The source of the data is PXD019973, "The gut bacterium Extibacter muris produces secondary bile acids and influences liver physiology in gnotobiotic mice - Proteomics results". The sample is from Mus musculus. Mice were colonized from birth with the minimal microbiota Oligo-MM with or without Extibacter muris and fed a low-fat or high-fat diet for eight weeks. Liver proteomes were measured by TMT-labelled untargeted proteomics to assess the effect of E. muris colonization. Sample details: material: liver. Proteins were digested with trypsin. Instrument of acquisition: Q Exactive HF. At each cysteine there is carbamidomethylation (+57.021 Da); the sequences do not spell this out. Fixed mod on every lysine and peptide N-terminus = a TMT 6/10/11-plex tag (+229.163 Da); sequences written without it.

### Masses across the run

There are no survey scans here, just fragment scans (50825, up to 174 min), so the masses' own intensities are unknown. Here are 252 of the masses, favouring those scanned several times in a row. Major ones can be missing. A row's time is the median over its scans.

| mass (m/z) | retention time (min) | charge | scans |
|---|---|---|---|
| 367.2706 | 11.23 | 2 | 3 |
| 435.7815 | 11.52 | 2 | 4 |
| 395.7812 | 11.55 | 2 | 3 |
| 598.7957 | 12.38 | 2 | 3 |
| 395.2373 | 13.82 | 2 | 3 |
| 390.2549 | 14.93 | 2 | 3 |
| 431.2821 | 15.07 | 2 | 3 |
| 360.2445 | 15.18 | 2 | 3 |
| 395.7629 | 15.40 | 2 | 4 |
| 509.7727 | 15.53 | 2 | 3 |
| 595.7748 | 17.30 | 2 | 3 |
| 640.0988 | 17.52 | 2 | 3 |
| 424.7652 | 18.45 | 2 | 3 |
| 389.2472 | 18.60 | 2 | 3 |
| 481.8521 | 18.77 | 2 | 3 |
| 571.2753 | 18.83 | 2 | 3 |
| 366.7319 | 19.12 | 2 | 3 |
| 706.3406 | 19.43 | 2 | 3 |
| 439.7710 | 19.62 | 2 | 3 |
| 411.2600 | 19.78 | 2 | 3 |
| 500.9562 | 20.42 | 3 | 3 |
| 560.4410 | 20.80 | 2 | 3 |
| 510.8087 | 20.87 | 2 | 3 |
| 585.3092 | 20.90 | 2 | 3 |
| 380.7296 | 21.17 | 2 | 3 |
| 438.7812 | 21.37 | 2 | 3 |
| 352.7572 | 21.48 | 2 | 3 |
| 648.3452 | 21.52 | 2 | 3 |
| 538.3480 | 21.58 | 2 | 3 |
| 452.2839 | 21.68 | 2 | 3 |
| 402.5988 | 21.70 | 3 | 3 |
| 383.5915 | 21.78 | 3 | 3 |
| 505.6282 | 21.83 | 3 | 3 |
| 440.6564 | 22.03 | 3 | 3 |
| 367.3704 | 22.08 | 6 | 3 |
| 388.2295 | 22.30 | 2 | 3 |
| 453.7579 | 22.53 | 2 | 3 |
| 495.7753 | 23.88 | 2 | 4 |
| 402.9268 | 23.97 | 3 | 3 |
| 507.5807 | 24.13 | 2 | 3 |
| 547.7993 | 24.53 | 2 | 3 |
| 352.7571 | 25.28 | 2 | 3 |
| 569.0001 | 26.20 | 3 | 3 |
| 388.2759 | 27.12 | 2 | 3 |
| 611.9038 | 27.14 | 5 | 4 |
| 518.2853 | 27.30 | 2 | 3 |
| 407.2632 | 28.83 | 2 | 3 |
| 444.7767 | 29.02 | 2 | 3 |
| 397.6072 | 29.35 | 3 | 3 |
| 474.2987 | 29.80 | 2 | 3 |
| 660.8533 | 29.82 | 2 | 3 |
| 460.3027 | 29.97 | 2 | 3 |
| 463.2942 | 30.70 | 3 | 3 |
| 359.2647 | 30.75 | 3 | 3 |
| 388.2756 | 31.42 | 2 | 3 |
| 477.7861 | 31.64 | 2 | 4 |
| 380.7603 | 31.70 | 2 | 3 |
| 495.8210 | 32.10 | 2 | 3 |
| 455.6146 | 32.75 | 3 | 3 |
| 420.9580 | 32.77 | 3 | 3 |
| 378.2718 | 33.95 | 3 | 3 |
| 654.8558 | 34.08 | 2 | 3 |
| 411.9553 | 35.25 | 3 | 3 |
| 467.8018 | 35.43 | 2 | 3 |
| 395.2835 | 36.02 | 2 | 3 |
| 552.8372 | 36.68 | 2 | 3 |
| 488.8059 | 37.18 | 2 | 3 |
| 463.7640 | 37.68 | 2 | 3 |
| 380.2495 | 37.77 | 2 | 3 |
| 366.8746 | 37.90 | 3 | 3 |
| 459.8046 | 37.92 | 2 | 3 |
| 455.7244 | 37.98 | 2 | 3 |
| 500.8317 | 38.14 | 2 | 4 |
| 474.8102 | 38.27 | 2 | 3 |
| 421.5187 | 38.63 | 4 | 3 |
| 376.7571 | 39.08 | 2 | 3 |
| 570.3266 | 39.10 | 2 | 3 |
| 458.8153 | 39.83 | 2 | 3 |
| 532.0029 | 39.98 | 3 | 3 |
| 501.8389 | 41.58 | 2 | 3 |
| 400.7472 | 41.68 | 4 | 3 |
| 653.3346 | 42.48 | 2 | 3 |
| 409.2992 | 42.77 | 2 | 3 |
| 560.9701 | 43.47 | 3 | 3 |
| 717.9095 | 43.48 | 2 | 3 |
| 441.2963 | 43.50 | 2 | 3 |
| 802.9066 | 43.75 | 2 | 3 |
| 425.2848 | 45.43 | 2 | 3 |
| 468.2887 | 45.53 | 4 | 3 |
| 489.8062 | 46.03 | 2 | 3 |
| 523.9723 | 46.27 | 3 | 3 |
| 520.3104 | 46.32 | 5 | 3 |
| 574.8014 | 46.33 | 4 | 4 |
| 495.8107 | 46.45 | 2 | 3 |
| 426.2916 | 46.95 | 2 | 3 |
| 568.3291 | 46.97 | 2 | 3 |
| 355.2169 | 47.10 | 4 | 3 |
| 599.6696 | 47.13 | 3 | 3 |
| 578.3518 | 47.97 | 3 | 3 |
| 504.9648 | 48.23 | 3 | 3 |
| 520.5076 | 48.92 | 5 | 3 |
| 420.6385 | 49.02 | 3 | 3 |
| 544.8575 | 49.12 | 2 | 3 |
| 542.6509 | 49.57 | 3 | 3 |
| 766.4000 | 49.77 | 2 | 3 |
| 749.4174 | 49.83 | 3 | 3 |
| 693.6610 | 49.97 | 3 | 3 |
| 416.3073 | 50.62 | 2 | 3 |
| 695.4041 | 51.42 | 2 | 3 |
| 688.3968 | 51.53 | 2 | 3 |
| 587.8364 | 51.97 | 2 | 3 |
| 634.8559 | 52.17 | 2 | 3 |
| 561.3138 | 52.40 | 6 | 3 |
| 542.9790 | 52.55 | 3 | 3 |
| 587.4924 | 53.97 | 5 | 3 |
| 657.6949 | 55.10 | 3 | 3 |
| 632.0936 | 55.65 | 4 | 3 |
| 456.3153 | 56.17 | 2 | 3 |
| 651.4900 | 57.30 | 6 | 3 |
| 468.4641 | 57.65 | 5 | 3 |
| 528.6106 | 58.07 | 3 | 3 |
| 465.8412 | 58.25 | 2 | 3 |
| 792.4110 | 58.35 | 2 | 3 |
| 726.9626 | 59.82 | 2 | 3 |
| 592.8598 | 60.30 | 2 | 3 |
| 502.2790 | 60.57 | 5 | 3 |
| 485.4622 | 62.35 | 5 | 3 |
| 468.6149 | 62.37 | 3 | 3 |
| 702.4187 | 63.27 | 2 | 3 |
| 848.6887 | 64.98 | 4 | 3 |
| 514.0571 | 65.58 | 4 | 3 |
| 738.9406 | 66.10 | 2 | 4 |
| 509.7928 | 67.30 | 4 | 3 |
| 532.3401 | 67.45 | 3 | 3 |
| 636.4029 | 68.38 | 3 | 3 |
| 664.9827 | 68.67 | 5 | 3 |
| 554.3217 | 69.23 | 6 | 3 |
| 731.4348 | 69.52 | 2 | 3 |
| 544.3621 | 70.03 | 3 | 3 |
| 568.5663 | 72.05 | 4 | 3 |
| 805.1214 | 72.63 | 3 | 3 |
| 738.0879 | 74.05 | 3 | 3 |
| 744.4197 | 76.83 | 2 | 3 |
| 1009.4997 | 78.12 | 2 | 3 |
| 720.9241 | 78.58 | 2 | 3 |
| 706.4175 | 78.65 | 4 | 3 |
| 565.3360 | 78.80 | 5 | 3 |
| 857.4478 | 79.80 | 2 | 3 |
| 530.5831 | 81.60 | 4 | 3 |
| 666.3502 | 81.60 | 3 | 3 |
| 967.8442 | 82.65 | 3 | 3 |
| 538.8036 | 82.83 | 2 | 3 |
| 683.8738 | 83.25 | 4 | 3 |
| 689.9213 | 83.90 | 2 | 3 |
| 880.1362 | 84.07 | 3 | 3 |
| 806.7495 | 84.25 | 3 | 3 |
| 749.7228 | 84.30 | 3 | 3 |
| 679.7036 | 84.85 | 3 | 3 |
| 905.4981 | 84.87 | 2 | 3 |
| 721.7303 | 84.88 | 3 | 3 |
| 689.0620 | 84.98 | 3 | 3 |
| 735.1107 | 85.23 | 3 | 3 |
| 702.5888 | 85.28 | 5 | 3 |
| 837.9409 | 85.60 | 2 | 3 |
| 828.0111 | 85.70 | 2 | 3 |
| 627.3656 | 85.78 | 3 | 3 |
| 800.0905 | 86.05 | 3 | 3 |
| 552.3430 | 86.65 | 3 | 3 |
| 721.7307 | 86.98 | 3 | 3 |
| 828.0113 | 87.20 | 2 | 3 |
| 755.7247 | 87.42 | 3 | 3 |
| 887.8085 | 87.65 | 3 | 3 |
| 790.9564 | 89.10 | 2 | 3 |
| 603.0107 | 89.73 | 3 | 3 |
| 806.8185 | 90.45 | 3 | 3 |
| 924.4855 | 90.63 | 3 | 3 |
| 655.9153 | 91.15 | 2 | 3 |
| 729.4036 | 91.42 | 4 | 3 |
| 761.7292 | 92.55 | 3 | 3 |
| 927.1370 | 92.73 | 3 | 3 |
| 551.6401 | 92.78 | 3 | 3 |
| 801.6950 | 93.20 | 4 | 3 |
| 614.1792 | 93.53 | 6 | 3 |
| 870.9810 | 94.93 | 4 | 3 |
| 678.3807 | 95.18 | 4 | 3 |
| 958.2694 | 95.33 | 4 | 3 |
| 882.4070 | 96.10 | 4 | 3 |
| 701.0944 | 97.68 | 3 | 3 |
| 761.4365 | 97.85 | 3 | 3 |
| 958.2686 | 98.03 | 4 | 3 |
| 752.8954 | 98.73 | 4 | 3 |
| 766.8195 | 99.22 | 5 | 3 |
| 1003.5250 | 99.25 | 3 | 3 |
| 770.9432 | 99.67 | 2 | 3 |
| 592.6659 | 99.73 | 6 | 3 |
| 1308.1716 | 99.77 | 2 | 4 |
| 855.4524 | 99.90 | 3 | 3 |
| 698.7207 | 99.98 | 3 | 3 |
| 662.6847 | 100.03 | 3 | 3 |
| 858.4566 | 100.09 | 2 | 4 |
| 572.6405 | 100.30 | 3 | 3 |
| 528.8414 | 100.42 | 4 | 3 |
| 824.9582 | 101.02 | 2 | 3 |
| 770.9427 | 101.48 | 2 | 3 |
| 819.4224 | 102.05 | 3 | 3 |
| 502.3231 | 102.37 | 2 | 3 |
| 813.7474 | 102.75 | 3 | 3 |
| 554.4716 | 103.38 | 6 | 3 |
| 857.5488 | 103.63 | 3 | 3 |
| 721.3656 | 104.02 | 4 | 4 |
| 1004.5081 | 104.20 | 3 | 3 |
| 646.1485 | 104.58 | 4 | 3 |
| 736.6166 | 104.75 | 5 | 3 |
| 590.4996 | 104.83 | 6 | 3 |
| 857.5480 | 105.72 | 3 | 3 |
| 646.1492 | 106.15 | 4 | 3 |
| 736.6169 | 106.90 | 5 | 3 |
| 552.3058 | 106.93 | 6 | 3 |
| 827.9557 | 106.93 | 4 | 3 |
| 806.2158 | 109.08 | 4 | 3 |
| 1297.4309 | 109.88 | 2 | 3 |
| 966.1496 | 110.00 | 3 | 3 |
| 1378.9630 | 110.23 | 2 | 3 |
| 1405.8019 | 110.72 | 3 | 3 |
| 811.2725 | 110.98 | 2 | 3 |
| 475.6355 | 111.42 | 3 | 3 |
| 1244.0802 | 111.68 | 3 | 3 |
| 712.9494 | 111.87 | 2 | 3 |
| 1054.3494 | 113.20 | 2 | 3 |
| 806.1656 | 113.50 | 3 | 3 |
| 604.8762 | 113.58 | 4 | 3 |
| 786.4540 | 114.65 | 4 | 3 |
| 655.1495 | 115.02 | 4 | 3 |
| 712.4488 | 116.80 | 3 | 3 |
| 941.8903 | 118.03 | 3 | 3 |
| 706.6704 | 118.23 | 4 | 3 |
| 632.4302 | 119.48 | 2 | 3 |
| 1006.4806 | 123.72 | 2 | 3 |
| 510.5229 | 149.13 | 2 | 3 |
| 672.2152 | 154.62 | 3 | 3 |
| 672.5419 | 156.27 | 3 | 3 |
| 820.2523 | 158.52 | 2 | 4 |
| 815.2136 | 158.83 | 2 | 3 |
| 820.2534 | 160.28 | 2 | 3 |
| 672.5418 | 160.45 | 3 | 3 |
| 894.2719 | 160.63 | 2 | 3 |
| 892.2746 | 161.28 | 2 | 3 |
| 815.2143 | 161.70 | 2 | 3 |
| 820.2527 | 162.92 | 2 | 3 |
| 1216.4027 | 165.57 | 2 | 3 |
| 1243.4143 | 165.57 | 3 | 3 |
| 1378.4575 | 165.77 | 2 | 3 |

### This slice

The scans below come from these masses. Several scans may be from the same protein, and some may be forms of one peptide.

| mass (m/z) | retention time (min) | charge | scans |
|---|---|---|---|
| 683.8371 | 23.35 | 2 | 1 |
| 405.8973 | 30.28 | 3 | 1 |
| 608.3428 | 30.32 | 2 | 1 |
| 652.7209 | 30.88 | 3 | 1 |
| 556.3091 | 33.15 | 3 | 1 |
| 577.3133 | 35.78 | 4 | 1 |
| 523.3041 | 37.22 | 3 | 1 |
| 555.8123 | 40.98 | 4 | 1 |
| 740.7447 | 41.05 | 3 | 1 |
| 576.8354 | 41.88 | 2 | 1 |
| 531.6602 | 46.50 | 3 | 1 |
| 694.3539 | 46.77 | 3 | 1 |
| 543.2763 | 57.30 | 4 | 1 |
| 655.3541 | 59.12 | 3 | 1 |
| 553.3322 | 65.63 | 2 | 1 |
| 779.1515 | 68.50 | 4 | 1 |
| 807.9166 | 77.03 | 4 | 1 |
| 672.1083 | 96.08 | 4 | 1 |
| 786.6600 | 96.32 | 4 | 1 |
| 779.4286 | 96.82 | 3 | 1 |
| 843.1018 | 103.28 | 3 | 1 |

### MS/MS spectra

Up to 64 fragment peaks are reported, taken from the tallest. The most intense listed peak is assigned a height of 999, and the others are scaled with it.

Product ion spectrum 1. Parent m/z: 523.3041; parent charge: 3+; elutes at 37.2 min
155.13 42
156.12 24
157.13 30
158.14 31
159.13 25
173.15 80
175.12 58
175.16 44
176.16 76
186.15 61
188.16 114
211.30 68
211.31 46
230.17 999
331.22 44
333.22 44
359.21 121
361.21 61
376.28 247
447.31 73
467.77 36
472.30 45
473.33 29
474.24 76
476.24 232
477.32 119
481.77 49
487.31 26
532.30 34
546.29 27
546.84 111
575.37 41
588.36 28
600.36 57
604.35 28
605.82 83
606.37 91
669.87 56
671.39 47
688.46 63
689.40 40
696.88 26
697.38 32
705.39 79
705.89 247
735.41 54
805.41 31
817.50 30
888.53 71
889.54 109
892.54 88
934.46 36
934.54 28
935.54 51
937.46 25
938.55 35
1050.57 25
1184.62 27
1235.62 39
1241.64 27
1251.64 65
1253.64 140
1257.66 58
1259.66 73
Fragment annotation:
mz,ion
376.28,y1+
477.32,y2+
606.37,y3+
735.41,y4+
546.84,y5++
604.35,y6++
361.21,b1+
476.24,b2+
481.77,b4++
546.29,b5++
588.36,y3-H2O+
333.22,a1+
230.17,intact tag
Candidates:
  MDKEETK - 0.99

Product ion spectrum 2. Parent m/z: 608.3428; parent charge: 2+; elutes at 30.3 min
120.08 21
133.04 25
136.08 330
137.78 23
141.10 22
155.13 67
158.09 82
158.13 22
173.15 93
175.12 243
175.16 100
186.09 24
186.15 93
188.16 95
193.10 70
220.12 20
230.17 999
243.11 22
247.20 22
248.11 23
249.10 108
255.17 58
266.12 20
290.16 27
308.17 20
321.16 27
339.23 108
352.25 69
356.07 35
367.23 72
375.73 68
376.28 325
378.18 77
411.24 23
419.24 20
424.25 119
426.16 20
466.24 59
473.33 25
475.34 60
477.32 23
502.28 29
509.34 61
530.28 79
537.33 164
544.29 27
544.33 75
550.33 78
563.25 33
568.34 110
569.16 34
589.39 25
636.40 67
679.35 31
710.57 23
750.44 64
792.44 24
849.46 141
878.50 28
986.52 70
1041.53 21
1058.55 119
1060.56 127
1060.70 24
Fragment annotation:
mz,ion
175.12,y1+
466.24,y4+
679.35,y6+
792.44,y7+
849.46,y8+
367.23,b1+
424.25,b2+
537.33,b3+
636.40,b4+
750.44,b5+
375.73,b5++
411.24,b6++
878.50,b7+
158.09,y1-NH3+
321.16,y2-NH3+
378.18,y3-NH3+
563.25,y5-NH3+
339.23,a1+
509.34,a3+
243.11,internal NAG
136.08,imm. Y
230.17,intact tag
Candidates:
  HGLVNAGYR - 0.99

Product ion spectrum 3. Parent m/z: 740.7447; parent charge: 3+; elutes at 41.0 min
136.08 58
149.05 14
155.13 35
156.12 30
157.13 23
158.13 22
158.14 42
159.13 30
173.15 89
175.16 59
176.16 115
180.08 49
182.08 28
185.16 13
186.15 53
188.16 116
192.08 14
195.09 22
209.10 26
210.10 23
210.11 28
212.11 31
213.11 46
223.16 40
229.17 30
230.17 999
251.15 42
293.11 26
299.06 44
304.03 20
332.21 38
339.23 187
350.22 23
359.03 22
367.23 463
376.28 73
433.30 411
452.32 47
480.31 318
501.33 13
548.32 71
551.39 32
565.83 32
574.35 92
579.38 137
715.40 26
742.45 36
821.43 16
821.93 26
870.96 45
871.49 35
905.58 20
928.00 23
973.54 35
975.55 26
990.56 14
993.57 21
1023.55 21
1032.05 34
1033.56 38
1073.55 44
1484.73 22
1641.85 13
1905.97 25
Fragment annotation:
mz,ion
376.28,y1+
433.30,y2+
548.32,y3+
905.58,y4+
574.35,y6++
1641.85,y10+
821.43,y10++
870.96,y11++
367.23,b1+
480.31,b2+
579.38,b3+
742.45,b4+
871.49,b5+
1073.55,b7+
565.83,y6-NH3++
339.23,a1+
452.32,a2+
551.39,a3+
293.11,internal YE
715.40,internal DQNK
136.08,imm. Y
230.17,intact tag
821.93,y10++ iso1
Candidates:
  HLVYESDQNKDGK - 0.99

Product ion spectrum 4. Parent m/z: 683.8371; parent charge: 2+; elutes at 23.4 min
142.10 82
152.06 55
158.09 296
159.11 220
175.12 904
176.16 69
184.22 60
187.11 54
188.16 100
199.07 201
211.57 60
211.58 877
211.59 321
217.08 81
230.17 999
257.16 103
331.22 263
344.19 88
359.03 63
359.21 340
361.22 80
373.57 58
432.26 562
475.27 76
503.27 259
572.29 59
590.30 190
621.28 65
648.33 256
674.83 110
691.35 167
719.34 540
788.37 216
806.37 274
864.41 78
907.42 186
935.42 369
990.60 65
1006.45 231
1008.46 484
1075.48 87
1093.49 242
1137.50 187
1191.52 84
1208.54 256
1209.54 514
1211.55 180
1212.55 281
Fragment annotation:
mz,ion
175.12,y1+
361.22,y3+
432.26,y4+
648.33,y6+
864.41,y8+
1008.46,y10+
359.21,b1+
503.27,b3+
590.30,b4+
719.34,b5+
806.37,b6+
935.42,b7+
1006.45,b8+
1093.49,b9+
158.09,y1-NH3+
257.16,y2-NH3+
344.19,y3-NH3+
572.29,b4-H2O+
788.37,b6-H2O+
1075.48,b9-H2O+
331.22,a1+
475.27,a3+
691.35,a5+
907.42,a7+
674.83,precursor-H2O++
159.11,internal SV-CO
187.11,internal SV
199.07,internal SE-H2O
217.08,internal SE
230.17,intact tag
Candidates:
  EGSSESEASVR - 0.99

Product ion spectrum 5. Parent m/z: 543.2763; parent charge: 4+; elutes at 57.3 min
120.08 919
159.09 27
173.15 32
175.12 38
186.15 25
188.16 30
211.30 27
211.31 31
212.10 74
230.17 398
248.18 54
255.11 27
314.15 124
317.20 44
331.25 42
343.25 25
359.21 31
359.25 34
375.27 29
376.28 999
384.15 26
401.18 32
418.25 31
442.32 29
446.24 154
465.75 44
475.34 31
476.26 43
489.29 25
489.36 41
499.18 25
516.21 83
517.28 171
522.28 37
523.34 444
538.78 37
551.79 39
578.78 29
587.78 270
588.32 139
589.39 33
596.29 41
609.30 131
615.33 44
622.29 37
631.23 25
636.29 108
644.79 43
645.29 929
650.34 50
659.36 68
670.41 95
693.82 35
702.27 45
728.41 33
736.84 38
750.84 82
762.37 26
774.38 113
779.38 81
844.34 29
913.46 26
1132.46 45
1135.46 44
Fragment annotation:
mz,ion
376.28,y1+
523.34,y2+
670.41,y3+
317.20,b1+
446.24,b2+
517.28,b3+
588.32,b4+
659.36,b5+
774.38,b6+
465.75,b7++
587.78,b9++
645.29,b10++
693.82,b11++
750.84,b12++
359.25,y1-NH3+
913.46,b7-NH3+
578.78,b9-H2O++
636.29,b10-H2O++
418.25,a2+
489.29,a3+
212.10,internal PN
401.18,internal DRE
516.21,internal DRED
120.08,imm. F
230.17,intact tag
Candidates:
  SEAAADREDDPNFFK - 0.99

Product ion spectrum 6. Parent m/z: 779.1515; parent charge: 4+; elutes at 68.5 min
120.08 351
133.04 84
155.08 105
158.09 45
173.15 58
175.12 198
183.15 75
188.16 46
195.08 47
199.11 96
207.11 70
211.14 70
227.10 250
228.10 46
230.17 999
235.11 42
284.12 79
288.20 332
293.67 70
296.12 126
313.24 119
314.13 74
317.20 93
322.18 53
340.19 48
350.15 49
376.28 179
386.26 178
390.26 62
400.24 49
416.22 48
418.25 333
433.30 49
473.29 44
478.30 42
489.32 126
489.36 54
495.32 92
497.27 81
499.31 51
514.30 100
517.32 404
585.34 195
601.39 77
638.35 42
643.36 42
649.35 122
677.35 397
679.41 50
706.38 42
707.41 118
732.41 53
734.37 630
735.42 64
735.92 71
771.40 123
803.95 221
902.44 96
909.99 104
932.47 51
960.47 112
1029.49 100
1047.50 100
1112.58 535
Fragment annotation:
mz,ion
175.12,y1+
288.20,y2+
514.30,y4+
585.34,y5+
771.40,y7+
902.44,y8+
1112.58,y10+
735.42,y11++
803.95,y12++
909.99,y14++
317.20,b1+
418.25,b2+
517.32,b3+
677.35,b4+
734.37,b5+
960.47,b7+
1047.50,b8+
158.09,y1-NH3+
497.27,y4-NH3+
400.24,b2-H2O+
499.31,b3-H2O+
1029.49,b8-H2O+
390.26,a2+
489.32,a3+
649.35,a4+
706.38,a5+
932.47,a7+
155.08,internal GP
183.15,internal PL-CO
199.11,internal TP
207.11,internal SF-CO
211.14,internal PL
227.10,internal PE
235.11,internal SF
284.12,internal GPE
296.12,internal PES-H2O
314.13,internal PES
340.19,internal PEL
350.15,internal PDH
495.32,internal HK
707.41,internal PDHK
120.08,imm. F
133.04,imm. C(cam)
230.17,intact tag
735.92,y11++ iso1
Candidates:
  STVCGPESFTPDHKPLMGEAPELR - 0.99

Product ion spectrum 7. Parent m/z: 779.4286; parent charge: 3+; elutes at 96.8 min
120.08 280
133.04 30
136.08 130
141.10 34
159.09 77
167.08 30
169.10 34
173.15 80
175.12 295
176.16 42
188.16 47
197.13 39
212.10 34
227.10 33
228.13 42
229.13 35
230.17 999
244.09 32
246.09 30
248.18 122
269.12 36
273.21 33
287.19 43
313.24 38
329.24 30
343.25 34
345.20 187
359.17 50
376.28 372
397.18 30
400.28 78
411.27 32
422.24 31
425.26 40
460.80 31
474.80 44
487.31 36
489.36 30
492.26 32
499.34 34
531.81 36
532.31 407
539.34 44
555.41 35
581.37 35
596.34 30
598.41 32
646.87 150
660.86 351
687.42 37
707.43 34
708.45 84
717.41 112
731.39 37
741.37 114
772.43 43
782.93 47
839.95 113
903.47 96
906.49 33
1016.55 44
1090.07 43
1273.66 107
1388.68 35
Fragment annotation:
mz,ion
175.12,y1+
772.43,y6+
903.47,y7+
1016.55,y8+
1273.66,y10+
1388.68,y11+
345.20,b1+
492.26,b2+
425.26,b3++
474.80,b4++
532.31,b5++
596.34,b6++
660.86,b7++
717.41,b8++
782.93,b9++
839.95,b10++
359.17,internal IMN
120.08,imm. F
230.17,intact tag
Candidates:
  DFKVDQEIMNIIQER - 0.99

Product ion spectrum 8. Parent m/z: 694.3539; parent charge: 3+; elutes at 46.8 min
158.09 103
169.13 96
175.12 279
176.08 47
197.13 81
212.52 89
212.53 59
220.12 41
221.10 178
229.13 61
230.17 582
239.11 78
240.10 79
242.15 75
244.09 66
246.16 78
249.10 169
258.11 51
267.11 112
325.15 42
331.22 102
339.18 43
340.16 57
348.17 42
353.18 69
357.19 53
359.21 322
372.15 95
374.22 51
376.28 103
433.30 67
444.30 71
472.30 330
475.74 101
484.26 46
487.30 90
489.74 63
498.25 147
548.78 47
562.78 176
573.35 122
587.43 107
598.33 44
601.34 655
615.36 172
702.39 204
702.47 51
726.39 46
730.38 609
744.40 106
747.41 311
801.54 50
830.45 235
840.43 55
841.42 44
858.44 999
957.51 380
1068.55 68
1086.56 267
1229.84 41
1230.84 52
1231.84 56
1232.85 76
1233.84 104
Fragment annotation:
mz,ion
175.12,y1+
246.16,y2+
374.22,y3+
487.30,y4+
615.36,y5+
744.40,y6+
957.51,y8+
1086.56,y9+
359.21,b1+
472.30,b2+
601.34,b3+
730.38,b4+
858.44,b5+
498.25,b6++
562.78,b7++
158.09,y1-NH3+
229.13,y2-NH3+
357.19,y3-NH3+
598.33,y5-NH3+
726.39,y6-H2O+
1068.55,y9-H2O+
840.43,b5-H2O+
841.42,b5-NH3+
489.74,b6-NH3++
331.22,a1+
444.30,a2+
573.35,a3+
702.39,a4+
830.45,a5+
239.11,internal HE-CO
240.10,internal EQ-H2O
242.15,internal QL
244.09,internal NE
249.10,internal HE-H2O
258.11,internal EQ
267.11,internal HE
372.15,internal NEQ
230.17,intact tag
Candidates:
  ELEEQHEVNEQLQAR - 0.99

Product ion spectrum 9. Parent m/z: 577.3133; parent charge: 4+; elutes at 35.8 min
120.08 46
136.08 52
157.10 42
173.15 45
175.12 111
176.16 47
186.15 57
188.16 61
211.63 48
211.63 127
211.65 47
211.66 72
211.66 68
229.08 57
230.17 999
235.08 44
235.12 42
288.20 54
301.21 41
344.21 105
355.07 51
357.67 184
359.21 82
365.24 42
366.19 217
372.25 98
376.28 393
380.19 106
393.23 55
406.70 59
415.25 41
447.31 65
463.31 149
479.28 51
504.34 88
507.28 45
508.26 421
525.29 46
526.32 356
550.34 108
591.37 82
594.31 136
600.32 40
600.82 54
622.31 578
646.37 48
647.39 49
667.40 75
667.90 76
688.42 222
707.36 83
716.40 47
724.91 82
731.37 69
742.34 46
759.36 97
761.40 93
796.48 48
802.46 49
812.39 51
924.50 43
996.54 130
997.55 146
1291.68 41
Fragment annotation:
mz,ion
376.28,y1+
504.34,y2+
591.37,y3+
688.42,y4+
802.46,y5+
667.40,y8++
724.91,y9++
393.23,b1+
508.26,b2+
622.31,b3+
759.36,b4+
380.19,b4++
716.40,y9-NH3++
742.34,b4-NH3+
365.24,a1+
594.31,a3+
731.37,a4+
646.37,internal SSKN
136.08,imm. Y
230.17,intact tag
667.90,y8++ iso1
Candidates:
  YDNHVDSSKNPSQK - 0.99

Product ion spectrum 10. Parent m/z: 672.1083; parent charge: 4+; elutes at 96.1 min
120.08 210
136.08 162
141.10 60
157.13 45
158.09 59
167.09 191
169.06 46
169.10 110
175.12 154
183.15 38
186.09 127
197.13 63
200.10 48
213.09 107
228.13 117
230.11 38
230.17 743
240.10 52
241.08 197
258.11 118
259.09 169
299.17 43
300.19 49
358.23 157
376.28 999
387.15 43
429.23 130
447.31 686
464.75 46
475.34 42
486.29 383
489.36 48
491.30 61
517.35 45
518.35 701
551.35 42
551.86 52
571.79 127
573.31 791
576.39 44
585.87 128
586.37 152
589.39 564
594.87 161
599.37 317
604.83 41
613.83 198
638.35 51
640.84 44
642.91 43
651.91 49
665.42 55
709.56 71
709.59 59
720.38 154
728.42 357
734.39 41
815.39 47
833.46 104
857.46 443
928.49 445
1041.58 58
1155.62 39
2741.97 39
Fragment annotation:
mz,ion
376.28,y1+
447.31,y2+
518.35,y3+
589.39,y4+
358.23,b1+
486.29,b2+
599.37,b3+
728.42,b4+
857.46,b5+
928.49,b6+
1041.58,b7+
1155.62,b8+
158.09,internal NA-CO
186.09,internal NA
200.10,internal AQ
228.13,internal LN
230.11,internal QE-CO
240.10,internal QE-H2O
241.08,internal EE-H2O
258.11,internal QE
259.09,internal EE
299.17,internal ALN
387.15,internal QEE
230.17,intact tag
Candidates:
  QQLEEALNAAQEEEGNLAAAK - 0.99

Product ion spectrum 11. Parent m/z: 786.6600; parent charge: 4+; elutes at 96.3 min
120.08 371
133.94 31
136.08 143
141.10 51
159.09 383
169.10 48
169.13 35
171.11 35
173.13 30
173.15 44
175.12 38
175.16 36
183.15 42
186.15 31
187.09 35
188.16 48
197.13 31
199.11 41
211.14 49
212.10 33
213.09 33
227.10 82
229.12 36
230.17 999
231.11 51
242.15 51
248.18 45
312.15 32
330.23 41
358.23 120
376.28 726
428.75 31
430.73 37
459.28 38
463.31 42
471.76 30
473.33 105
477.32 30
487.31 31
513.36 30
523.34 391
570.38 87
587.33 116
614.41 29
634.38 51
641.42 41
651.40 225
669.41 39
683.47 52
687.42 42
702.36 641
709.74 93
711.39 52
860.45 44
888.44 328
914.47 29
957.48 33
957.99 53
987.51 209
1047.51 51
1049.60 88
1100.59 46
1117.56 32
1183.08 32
Fragment annotation:
mz,ion
376.28,y1+
523.34,y2+
651.40,y3+
1049.60,y7+
711.39,y10++
957.48,y14++
358.23,b1+
459.28,b2+
587.33,b3+
702.36,b4+
888.44,b5+
987.51,b6+
1100.59,b7+
634.38,y3-NH3+
330.23,a1+
860.45,a5+
141.10,internal PA-CO
169.10,internal PA
213.09,internal DP
242.15,internal LQ
120.08,imm. F
159.09,imm. W
230.17,intact tag
957.99,y14++ iso1
Candidates:
  QTQDWVLQSFEETRDPAMVQFK picked at isotope +2 - 0.98

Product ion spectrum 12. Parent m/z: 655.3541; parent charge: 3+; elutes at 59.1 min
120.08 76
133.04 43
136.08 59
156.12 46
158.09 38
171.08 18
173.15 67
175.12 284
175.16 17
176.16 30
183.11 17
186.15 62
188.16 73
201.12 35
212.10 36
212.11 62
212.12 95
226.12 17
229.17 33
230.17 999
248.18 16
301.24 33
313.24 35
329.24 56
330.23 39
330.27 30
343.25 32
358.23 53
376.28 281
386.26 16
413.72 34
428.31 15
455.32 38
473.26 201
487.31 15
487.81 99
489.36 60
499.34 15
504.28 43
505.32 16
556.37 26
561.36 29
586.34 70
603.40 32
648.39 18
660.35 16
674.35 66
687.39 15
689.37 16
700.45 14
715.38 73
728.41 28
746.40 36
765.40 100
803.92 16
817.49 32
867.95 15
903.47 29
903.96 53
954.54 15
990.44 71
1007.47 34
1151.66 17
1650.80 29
Fragment annotation:
mz,ion
175.12,y1+
504.28,y4+
487.81,y6++
746.40,y10++
803.92,y11++
358.23,b1+
473.26,b2+
586.34,b3+
715.38,b4+
990.44,b6+
674.35,b7++
158.09,y1-NH3+
765.40,b9-H2O++
330.23,a1+
687.39,a4+
133.04,imm. C(cam)
230.17,intact tag
Candidates:
  QDLECDKISLER - 0.99

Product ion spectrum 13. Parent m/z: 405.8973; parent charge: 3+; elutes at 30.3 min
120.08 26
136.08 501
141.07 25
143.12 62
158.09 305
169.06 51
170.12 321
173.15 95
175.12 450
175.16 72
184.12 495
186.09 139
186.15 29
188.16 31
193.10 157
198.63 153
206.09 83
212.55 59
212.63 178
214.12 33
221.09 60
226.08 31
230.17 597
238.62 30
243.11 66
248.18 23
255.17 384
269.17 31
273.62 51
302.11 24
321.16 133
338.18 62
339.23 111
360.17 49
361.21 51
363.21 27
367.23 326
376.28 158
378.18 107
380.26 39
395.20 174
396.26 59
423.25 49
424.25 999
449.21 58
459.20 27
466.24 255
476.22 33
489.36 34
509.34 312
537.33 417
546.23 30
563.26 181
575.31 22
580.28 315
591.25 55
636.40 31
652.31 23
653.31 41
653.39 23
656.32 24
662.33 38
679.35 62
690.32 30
The same neutral mass as scan 2, at another charge and at about the same time. Recurring here: that scan's b1+, b2+, b3+, b4+, y1+, y4+ and y6+.
Fragment annotation:
mz,ion
175.12,y1+
338.18,y2+
395.20,y3+
466.24,y4+
580.28,y5+
679.35,y6+
367.23,b1+
184.12,b1++
424.25,b2+
212.63,b2++
537.33,b3+
269.17,b3++
636.40,b4+
158.09,y1-NH3+
321.16,y2-NH3+
378.18,y3-NH3+
449.21,y4-NH3+
563.26,y5-NH3+
662.33,y6-NH3+
339.23,a1+
396.26,a2+
509.34,a3+
186.09,internal NA
193.10,internal GY-CO
214.12,internal VN
221.09,internal GY
243.11,internal NAG
136.08,imm. Y
230.17,intact tag
Candidates:
  HGLVNAGYR - 0.99

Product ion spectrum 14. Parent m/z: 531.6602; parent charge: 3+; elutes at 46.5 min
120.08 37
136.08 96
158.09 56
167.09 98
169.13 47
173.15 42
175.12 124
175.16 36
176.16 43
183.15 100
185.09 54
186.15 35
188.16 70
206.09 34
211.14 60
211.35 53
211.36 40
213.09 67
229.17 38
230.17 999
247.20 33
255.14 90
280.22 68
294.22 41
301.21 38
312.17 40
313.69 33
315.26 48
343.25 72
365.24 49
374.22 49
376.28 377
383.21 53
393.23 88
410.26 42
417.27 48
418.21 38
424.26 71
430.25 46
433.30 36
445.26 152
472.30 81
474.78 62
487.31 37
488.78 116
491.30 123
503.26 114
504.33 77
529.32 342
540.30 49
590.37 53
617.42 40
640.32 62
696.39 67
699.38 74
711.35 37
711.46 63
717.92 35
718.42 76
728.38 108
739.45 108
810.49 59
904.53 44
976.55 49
Fragment annotation:
mz,ion
376.28,y1+
504.33,y2+
617.42,y3+
294.22,b1++
424.26,b3++
976.55,b4+
488.78,b4++
487.31,y2-NH3+
230.17,intact tag
Candidates:
  KMEELQK - 0.90

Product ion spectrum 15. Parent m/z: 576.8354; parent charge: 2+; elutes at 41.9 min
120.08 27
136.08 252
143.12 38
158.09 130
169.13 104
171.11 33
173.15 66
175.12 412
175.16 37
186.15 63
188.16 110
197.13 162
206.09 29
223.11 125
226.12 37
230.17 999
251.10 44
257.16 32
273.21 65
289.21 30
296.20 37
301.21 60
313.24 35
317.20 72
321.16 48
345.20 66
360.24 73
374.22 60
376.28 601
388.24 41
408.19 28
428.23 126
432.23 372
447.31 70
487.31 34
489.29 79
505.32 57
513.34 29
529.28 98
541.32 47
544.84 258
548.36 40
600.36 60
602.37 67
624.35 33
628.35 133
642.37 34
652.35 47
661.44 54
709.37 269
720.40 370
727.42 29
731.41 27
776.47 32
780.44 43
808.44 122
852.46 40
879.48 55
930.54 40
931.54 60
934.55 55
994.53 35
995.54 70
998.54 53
Fragment annotation:
mz,ion
175.12,y1+
852.46,y8+
301.21,b1+
388.24,b2+
489.29,b3+
652.35,b4+
709.37,b5+
808.44,b6+
879.48,b7+
158.09,y1-NH3+
257.16,y2-NH3+
273.21,a1+
360.24,a2+
624.35,a4+
780.44,a6+
136.08,imm. Y
230.17,intact tag
Candidates:
  ASTYGVAVR - 0.99
Looks chimeric with: SDPVVSYR (2+), giving b2+ 432.23, b3+ 529.28, b4+ 628.35, y6+ 720.40, b5+ 727.42

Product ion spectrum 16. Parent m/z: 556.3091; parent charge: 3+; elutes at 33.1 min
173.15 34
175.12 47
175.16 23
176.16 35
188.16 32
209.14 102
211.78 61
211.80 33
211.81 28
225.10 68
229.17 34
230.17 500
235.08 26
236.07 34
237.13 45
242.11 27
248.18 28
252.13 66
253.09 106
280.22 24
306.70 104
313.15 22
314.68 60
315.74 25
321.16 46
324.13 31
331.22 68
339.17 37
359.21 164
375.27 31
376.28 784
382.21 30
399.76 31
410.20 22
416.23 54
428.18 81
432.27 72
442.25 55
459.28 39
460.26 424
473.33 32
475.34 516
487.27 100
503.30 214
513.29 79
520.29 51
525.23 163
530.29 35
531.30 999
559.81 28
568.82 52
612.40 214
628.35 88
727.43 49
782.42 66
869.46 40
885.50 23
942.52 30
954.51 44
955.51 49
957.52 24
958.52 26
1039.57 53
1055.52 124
Fragment annotation:
mz,ion
376.28,y1+
475.34,y2+
612.40,y3+
306.70,y3++
727.43,y4+
885.50,y6+
942.52,y7+
1039.57,y8+
520.29,y8++
568.82,y9++
359.21,b1+
460.26,b2+
531.30,b3+
628.35,b4+
782.42,b6+
869.46,b7+
1055.52,b9+
559.81,y9-H2O++
442.25,b2-H2O+
513.29,b3-H2O+
331.22,a1+
432.27,a2+
503.30,a3+
209.14,internal HV-CO
225.10,internal DH-CO
237.13,internal HV
242.11,internal PGS
252.13,internal PPG
253.09,internal DH
313.15,internal PGSA
324.13,internal ADH
339.17,internal PPGS
410.20,internal PPGSA
428.18,internal PGSAD
525.23,internal PPGSAD
230.17,intact tag
Candidates:
  ETAPPGSADHVK - 0.99

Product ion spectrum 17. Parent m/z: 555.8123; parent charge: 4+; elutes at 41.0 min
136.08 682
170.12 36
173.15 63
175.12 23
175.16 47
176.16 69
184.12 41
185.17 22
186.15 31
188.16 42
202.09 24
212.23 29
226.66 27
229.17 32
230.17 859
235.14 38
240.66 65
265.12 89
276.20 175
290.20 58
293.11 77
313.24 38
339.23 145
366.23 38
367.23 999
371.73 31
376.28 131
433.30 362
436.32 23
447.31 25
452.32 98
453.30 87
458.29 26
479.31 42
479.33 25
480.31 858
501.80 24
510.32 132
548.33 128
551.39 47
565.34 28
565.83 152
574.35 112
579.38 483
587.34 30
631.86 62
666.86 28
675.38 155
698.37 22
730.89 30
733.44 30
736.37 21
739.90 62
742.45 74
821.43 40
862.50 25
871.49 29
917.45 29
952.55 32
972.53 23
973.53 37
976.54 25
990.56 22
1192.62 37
The same neutral mass as scan 3, at another charge and at about the same time. Shared peaks include that scan's b3+, b4+, b5+, y1+, y2+, y3+, y6++ and y10++.
Fragment annotation:
mz,ion
376.28,y1+
433.30,y2+
548.33,y3+
453.30,y4++
510.32,y5++
574.35,y6++
631.86,y7++
675.38,y8++
739.90,y9++
821.43,y10++
367.23,b1+
184.12,b1++
480.31,b2+
240.66,b2++
579.38,b3+
290.20,b3++
742.45,b4+
371.73,b4++
871.49,b5+
501.80,y5-NH3++
565.34,y6-H2O++
565.83,y6-NH3++
666.86,y8-NH3++
730.89,y9-H2O++
339.23,a1+
452.32,a2+
551.39,a3+
265.12,internal YE-CO
293.11,internal YE
587.34,internal NKD
136.08,imm. Y
230.17,intact tag
Candidates:
  HLVYESDQNKDGK - 0.99

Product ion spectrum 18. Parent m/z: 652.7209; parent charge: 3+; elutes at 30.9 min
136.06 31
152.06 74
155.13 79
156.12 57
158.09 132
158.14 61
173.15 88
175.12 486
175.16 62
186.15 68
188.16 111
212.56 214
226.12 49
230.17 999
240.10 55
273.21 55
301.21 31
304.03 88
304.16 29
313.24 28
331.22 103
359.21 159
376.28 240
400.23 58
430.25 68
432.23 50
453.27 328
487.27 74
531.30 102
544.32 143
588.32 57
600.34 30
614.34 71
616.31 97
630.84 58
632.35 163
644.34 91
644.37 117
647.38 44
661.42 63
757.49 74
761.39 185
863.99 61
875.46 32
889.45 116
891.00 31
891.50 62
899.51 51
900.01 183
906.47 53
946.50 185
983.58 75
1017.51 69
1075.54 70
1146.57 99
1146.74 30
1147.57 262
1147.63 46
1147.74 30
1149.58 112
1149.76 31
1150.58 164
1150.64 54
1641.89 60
Fragment annotation:
mz,ion
175.12,y1+
400.23,y3+
757.49,y4+
983.58,y6+
301.21,b1+
487.27,b3+
616.31,b4+
600.34,b7++
158.09,y1-NH3+
273.21,a1+
588.32,a4+
230.17,intact tag
Candidates:
  AGEEKPEKPQR - 0.98
Looks chimeric with: EATTEQQLR (2+), giving b2+ 430.25, b3+ 531.30, y4+ 544.32, b4+ 632.35, b5+ 761.39, y7+ 875.46, b6+ 889.45, y8+ 946.50, b7+ 1017.51

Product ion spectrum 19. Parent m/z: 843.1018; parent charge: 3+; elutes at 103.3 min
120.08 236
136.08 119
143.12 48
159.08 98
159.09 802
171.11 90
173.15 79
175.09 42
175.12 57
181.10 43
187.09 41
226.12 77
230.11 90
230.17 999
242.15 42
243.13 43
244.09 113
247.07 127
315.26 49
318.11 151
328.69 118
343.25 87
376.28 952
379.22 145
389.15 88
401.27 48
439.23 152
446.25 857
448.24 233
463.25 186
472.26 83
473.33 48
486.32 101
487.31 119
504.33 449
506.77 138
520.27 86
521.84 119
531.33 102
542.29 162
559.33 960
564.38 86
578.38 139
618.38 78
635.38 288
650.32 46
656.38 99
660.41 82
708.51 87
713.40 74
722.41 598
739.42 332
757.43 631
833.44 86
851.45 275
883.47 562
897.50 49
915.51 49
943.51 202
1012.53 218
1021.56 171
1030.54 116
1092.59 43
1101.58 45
Fragment annotation:
mz,ion
376.28,y1+
504.33,y2+
635.38,y3+
722.41,y4+
851.45,y5+
1021.56,y7+
1092.59,y8+
446.25,b2+
559.33,b3+
656.38,b4+
757.43,b5+
943.51,b6+
1030.54,b7+
1101.58,b8+
486.32,y2-H2O+
487.31,y2-NH3+
833.44,y5-H2O+
739.42,b5-H2O+
1012.53,b7-H2O+
531.33,a3+
915.51,a6+
143.12,internal GL-CO
159.08,internal SA
171.11,internal GL
230.11,internal SAA
242.15,internal AGL
243.13,internal LE
244.09,internal DAG
159.09,imm. W
230.17,intact tag
Candidates:
  TDLPTWSAAM[Oxidation]DAGLESMQK picked at isotope +1 - 0.90

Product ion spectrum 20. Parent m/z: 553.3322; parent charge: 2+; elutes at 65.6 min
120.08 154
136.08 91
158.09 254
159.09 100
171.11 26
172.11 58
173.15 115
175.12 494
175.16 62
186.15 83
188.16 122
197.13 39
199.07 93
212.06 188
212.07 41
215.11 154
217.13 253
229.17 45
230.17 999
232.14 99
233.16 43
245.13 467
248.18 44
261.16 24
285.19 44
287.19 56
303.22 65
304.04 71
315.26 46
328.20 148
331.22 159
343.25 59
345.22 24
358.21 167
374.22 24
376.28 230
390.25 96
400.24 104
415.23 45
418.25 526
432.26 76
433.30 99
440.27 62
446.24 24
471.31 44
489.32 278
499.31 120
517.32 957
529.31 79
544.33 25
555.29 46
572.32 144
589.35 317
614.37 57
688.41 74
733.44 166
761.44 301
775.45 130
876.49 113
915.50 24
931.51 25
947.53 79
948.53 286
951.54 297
Fragment annotation:
mz,ion
175.12,y1+
232.14,y2+
345.22,y3+
589.35,y5+
688.41,y6+
775.45,y7+
331.22,b1+
418.25,b2+
517.32,b3+
614.37,b4+
761.44,b5+
158.09,y1-NH3+
215.11,y2-NH3+
328.20,y3-NH3+
572.32,y5-NH3+
400.24,b2-H2O+
499.31,b3-H2O+
303.22,a1+
390.25,a2+
489.32,a3+
733.44,a5+
544.33,precursor-H2O++
171.11,internal LG
197.13,internal VP
217.13,internal PF-CO
233.16,internal FL-CO
245.13,internal PF
261.16,internal FL
358.21,internal PFL
415.23,internal PFLG
120.08,imm. F
230.17,intact tag
Candidates:
  TSVPFLGR - 0.99

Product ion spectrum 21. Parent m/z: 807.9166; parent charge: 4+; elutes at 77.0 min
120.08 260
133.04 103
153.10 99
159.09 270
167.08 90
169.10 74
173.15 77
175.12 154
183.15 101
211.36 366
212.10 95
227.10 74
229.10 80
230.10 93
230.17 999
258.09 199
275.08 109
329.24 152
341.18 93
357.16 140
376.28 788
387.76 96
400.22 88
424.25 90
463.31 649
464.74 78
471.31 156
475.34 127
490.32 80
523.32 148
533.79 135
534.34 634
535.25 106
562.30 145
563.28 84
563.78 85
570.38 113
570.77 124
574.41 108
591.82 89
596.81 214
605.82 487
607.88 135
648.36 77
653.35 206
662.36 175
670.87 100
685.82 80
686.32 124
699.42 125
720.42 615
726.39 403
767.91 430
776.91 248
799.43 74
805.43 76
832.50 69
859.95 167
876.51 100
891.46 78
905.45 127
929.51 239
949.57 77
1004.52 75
Fragment annotation:
mz,ion
376.28,y1+
463.31,y2+
534.34,y3+
720.42,y4+
876.51,y6+
329.24,b1+
471.31,b3+
570.38,b4+
699.42,b5+
929.51,b7+
533.79,b8++
562.30,b9++
605.82,b10++
662.36,b11++
726.39,b12++
776.91,b13++
905.45,b15++
1004.52,b17++
596.81,b10-H2O++
653.35,b11-H2O++
767.91,b13-H2O++
230.10,internal PC-CO
258.09,internal PC
275.08,internal NC
357.16,internal PCV
133.04,imm. C(cam)
159.09,imm. W
230.17,intact tag
Candidates:
  VAAVETEHGSIQTPCVVNCAGVWASK - 0.99
Looks chimeric with: GHVFEESQVAGTPMFVVK (3+), giving b2+ 424.25, y2+ 475.34, b3+ 523.32, y3+ 574.41, b5+ 799.43, y6+ 949.57

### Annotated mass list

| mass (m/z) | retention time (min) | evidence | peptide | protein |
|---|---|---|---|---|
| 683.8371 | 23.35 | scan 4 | EGSSESEASVR | Cgn |
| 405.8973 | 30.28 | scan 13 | HGLVNAGYR | Sardh |
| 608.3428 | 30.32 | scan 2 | HGLVNAGYR | Sardh |
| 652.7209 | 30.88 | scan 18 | AGEEKPEKPQR | Pcnp |
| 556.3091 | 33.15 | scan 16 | ETAPPGSADHVK | Cgn |
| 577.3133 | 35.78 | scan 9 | YDNHVDSSKNPSQK | Cgn |
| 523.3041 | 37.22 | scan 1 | MDKEETK | Calu |
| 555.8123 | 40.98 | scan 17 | HLVYESDQNKDGK | Calu |
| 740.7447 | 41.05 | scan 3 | HLVYESDQNKDGK | Calu |
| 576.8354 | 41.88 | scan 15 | ASTYGVAVR | Cgn |
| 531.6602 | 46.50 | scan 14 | KMEELQK | Cgn |
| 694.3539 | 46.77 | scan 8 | ELEEQHEVNEQLQAR | Cgn |
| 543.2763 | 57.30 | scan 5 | SEAAADREDDPNFFK | Glud1 |
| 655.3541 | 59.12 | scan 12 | QDLECDKISLER | Cgn (or a close relative) |
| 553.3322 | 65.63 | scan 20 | TSVPFLGR | Sardh |
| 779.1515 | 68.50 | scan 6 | STVCGPESFTPDHKPLMGEAPELR | Sardh |
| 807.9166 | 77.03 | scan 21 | VAAVETEHGSIQTPCVVNCAGVWASK | Sardh |
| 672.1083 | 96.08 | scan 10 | QQLEEALNAAQEEEGNLAAAK | Cgn |
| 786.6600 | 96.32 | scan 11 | QTQDWVLQSFEETRDPAMVQFK picked at isotope +2 | Cgn |
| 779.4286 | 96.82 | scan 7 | DFKVDQEIMNIIQER | Ndufb10 |
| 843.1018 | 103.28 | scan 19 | TDLPTWSAAM[Oxidation]DAGLESMQK picked at isotope +1 | Tkfc |

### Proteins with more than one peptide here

- Scans 1, 3 and 17: 2 peptides of Calumenin (Calu, O35887). These scans cover residues 249-255 and 272-284 of its 315 residues.
- Scans 2, 6, 13, 20 and 21: 4 peptides of Sarcosine dehydrogenase, mitochondrial (Sardh, Q99LB7). These scans cover residues 253-278, 379-402, 759-767 and 804-811 of its 919 residues.
- Scans 4, 8, 9, 10, 11, 12, 14, 15 and 16: 9 peptides of Cingulin (Cgn, P59242). These scans cover residues 42-50, 235-248, 260-281, 292-303, 312-322, 355-361, 763-783, 1002-1013 and 1122-1136 of its 1191 residues. 1 of the peptides could also come from a close relative.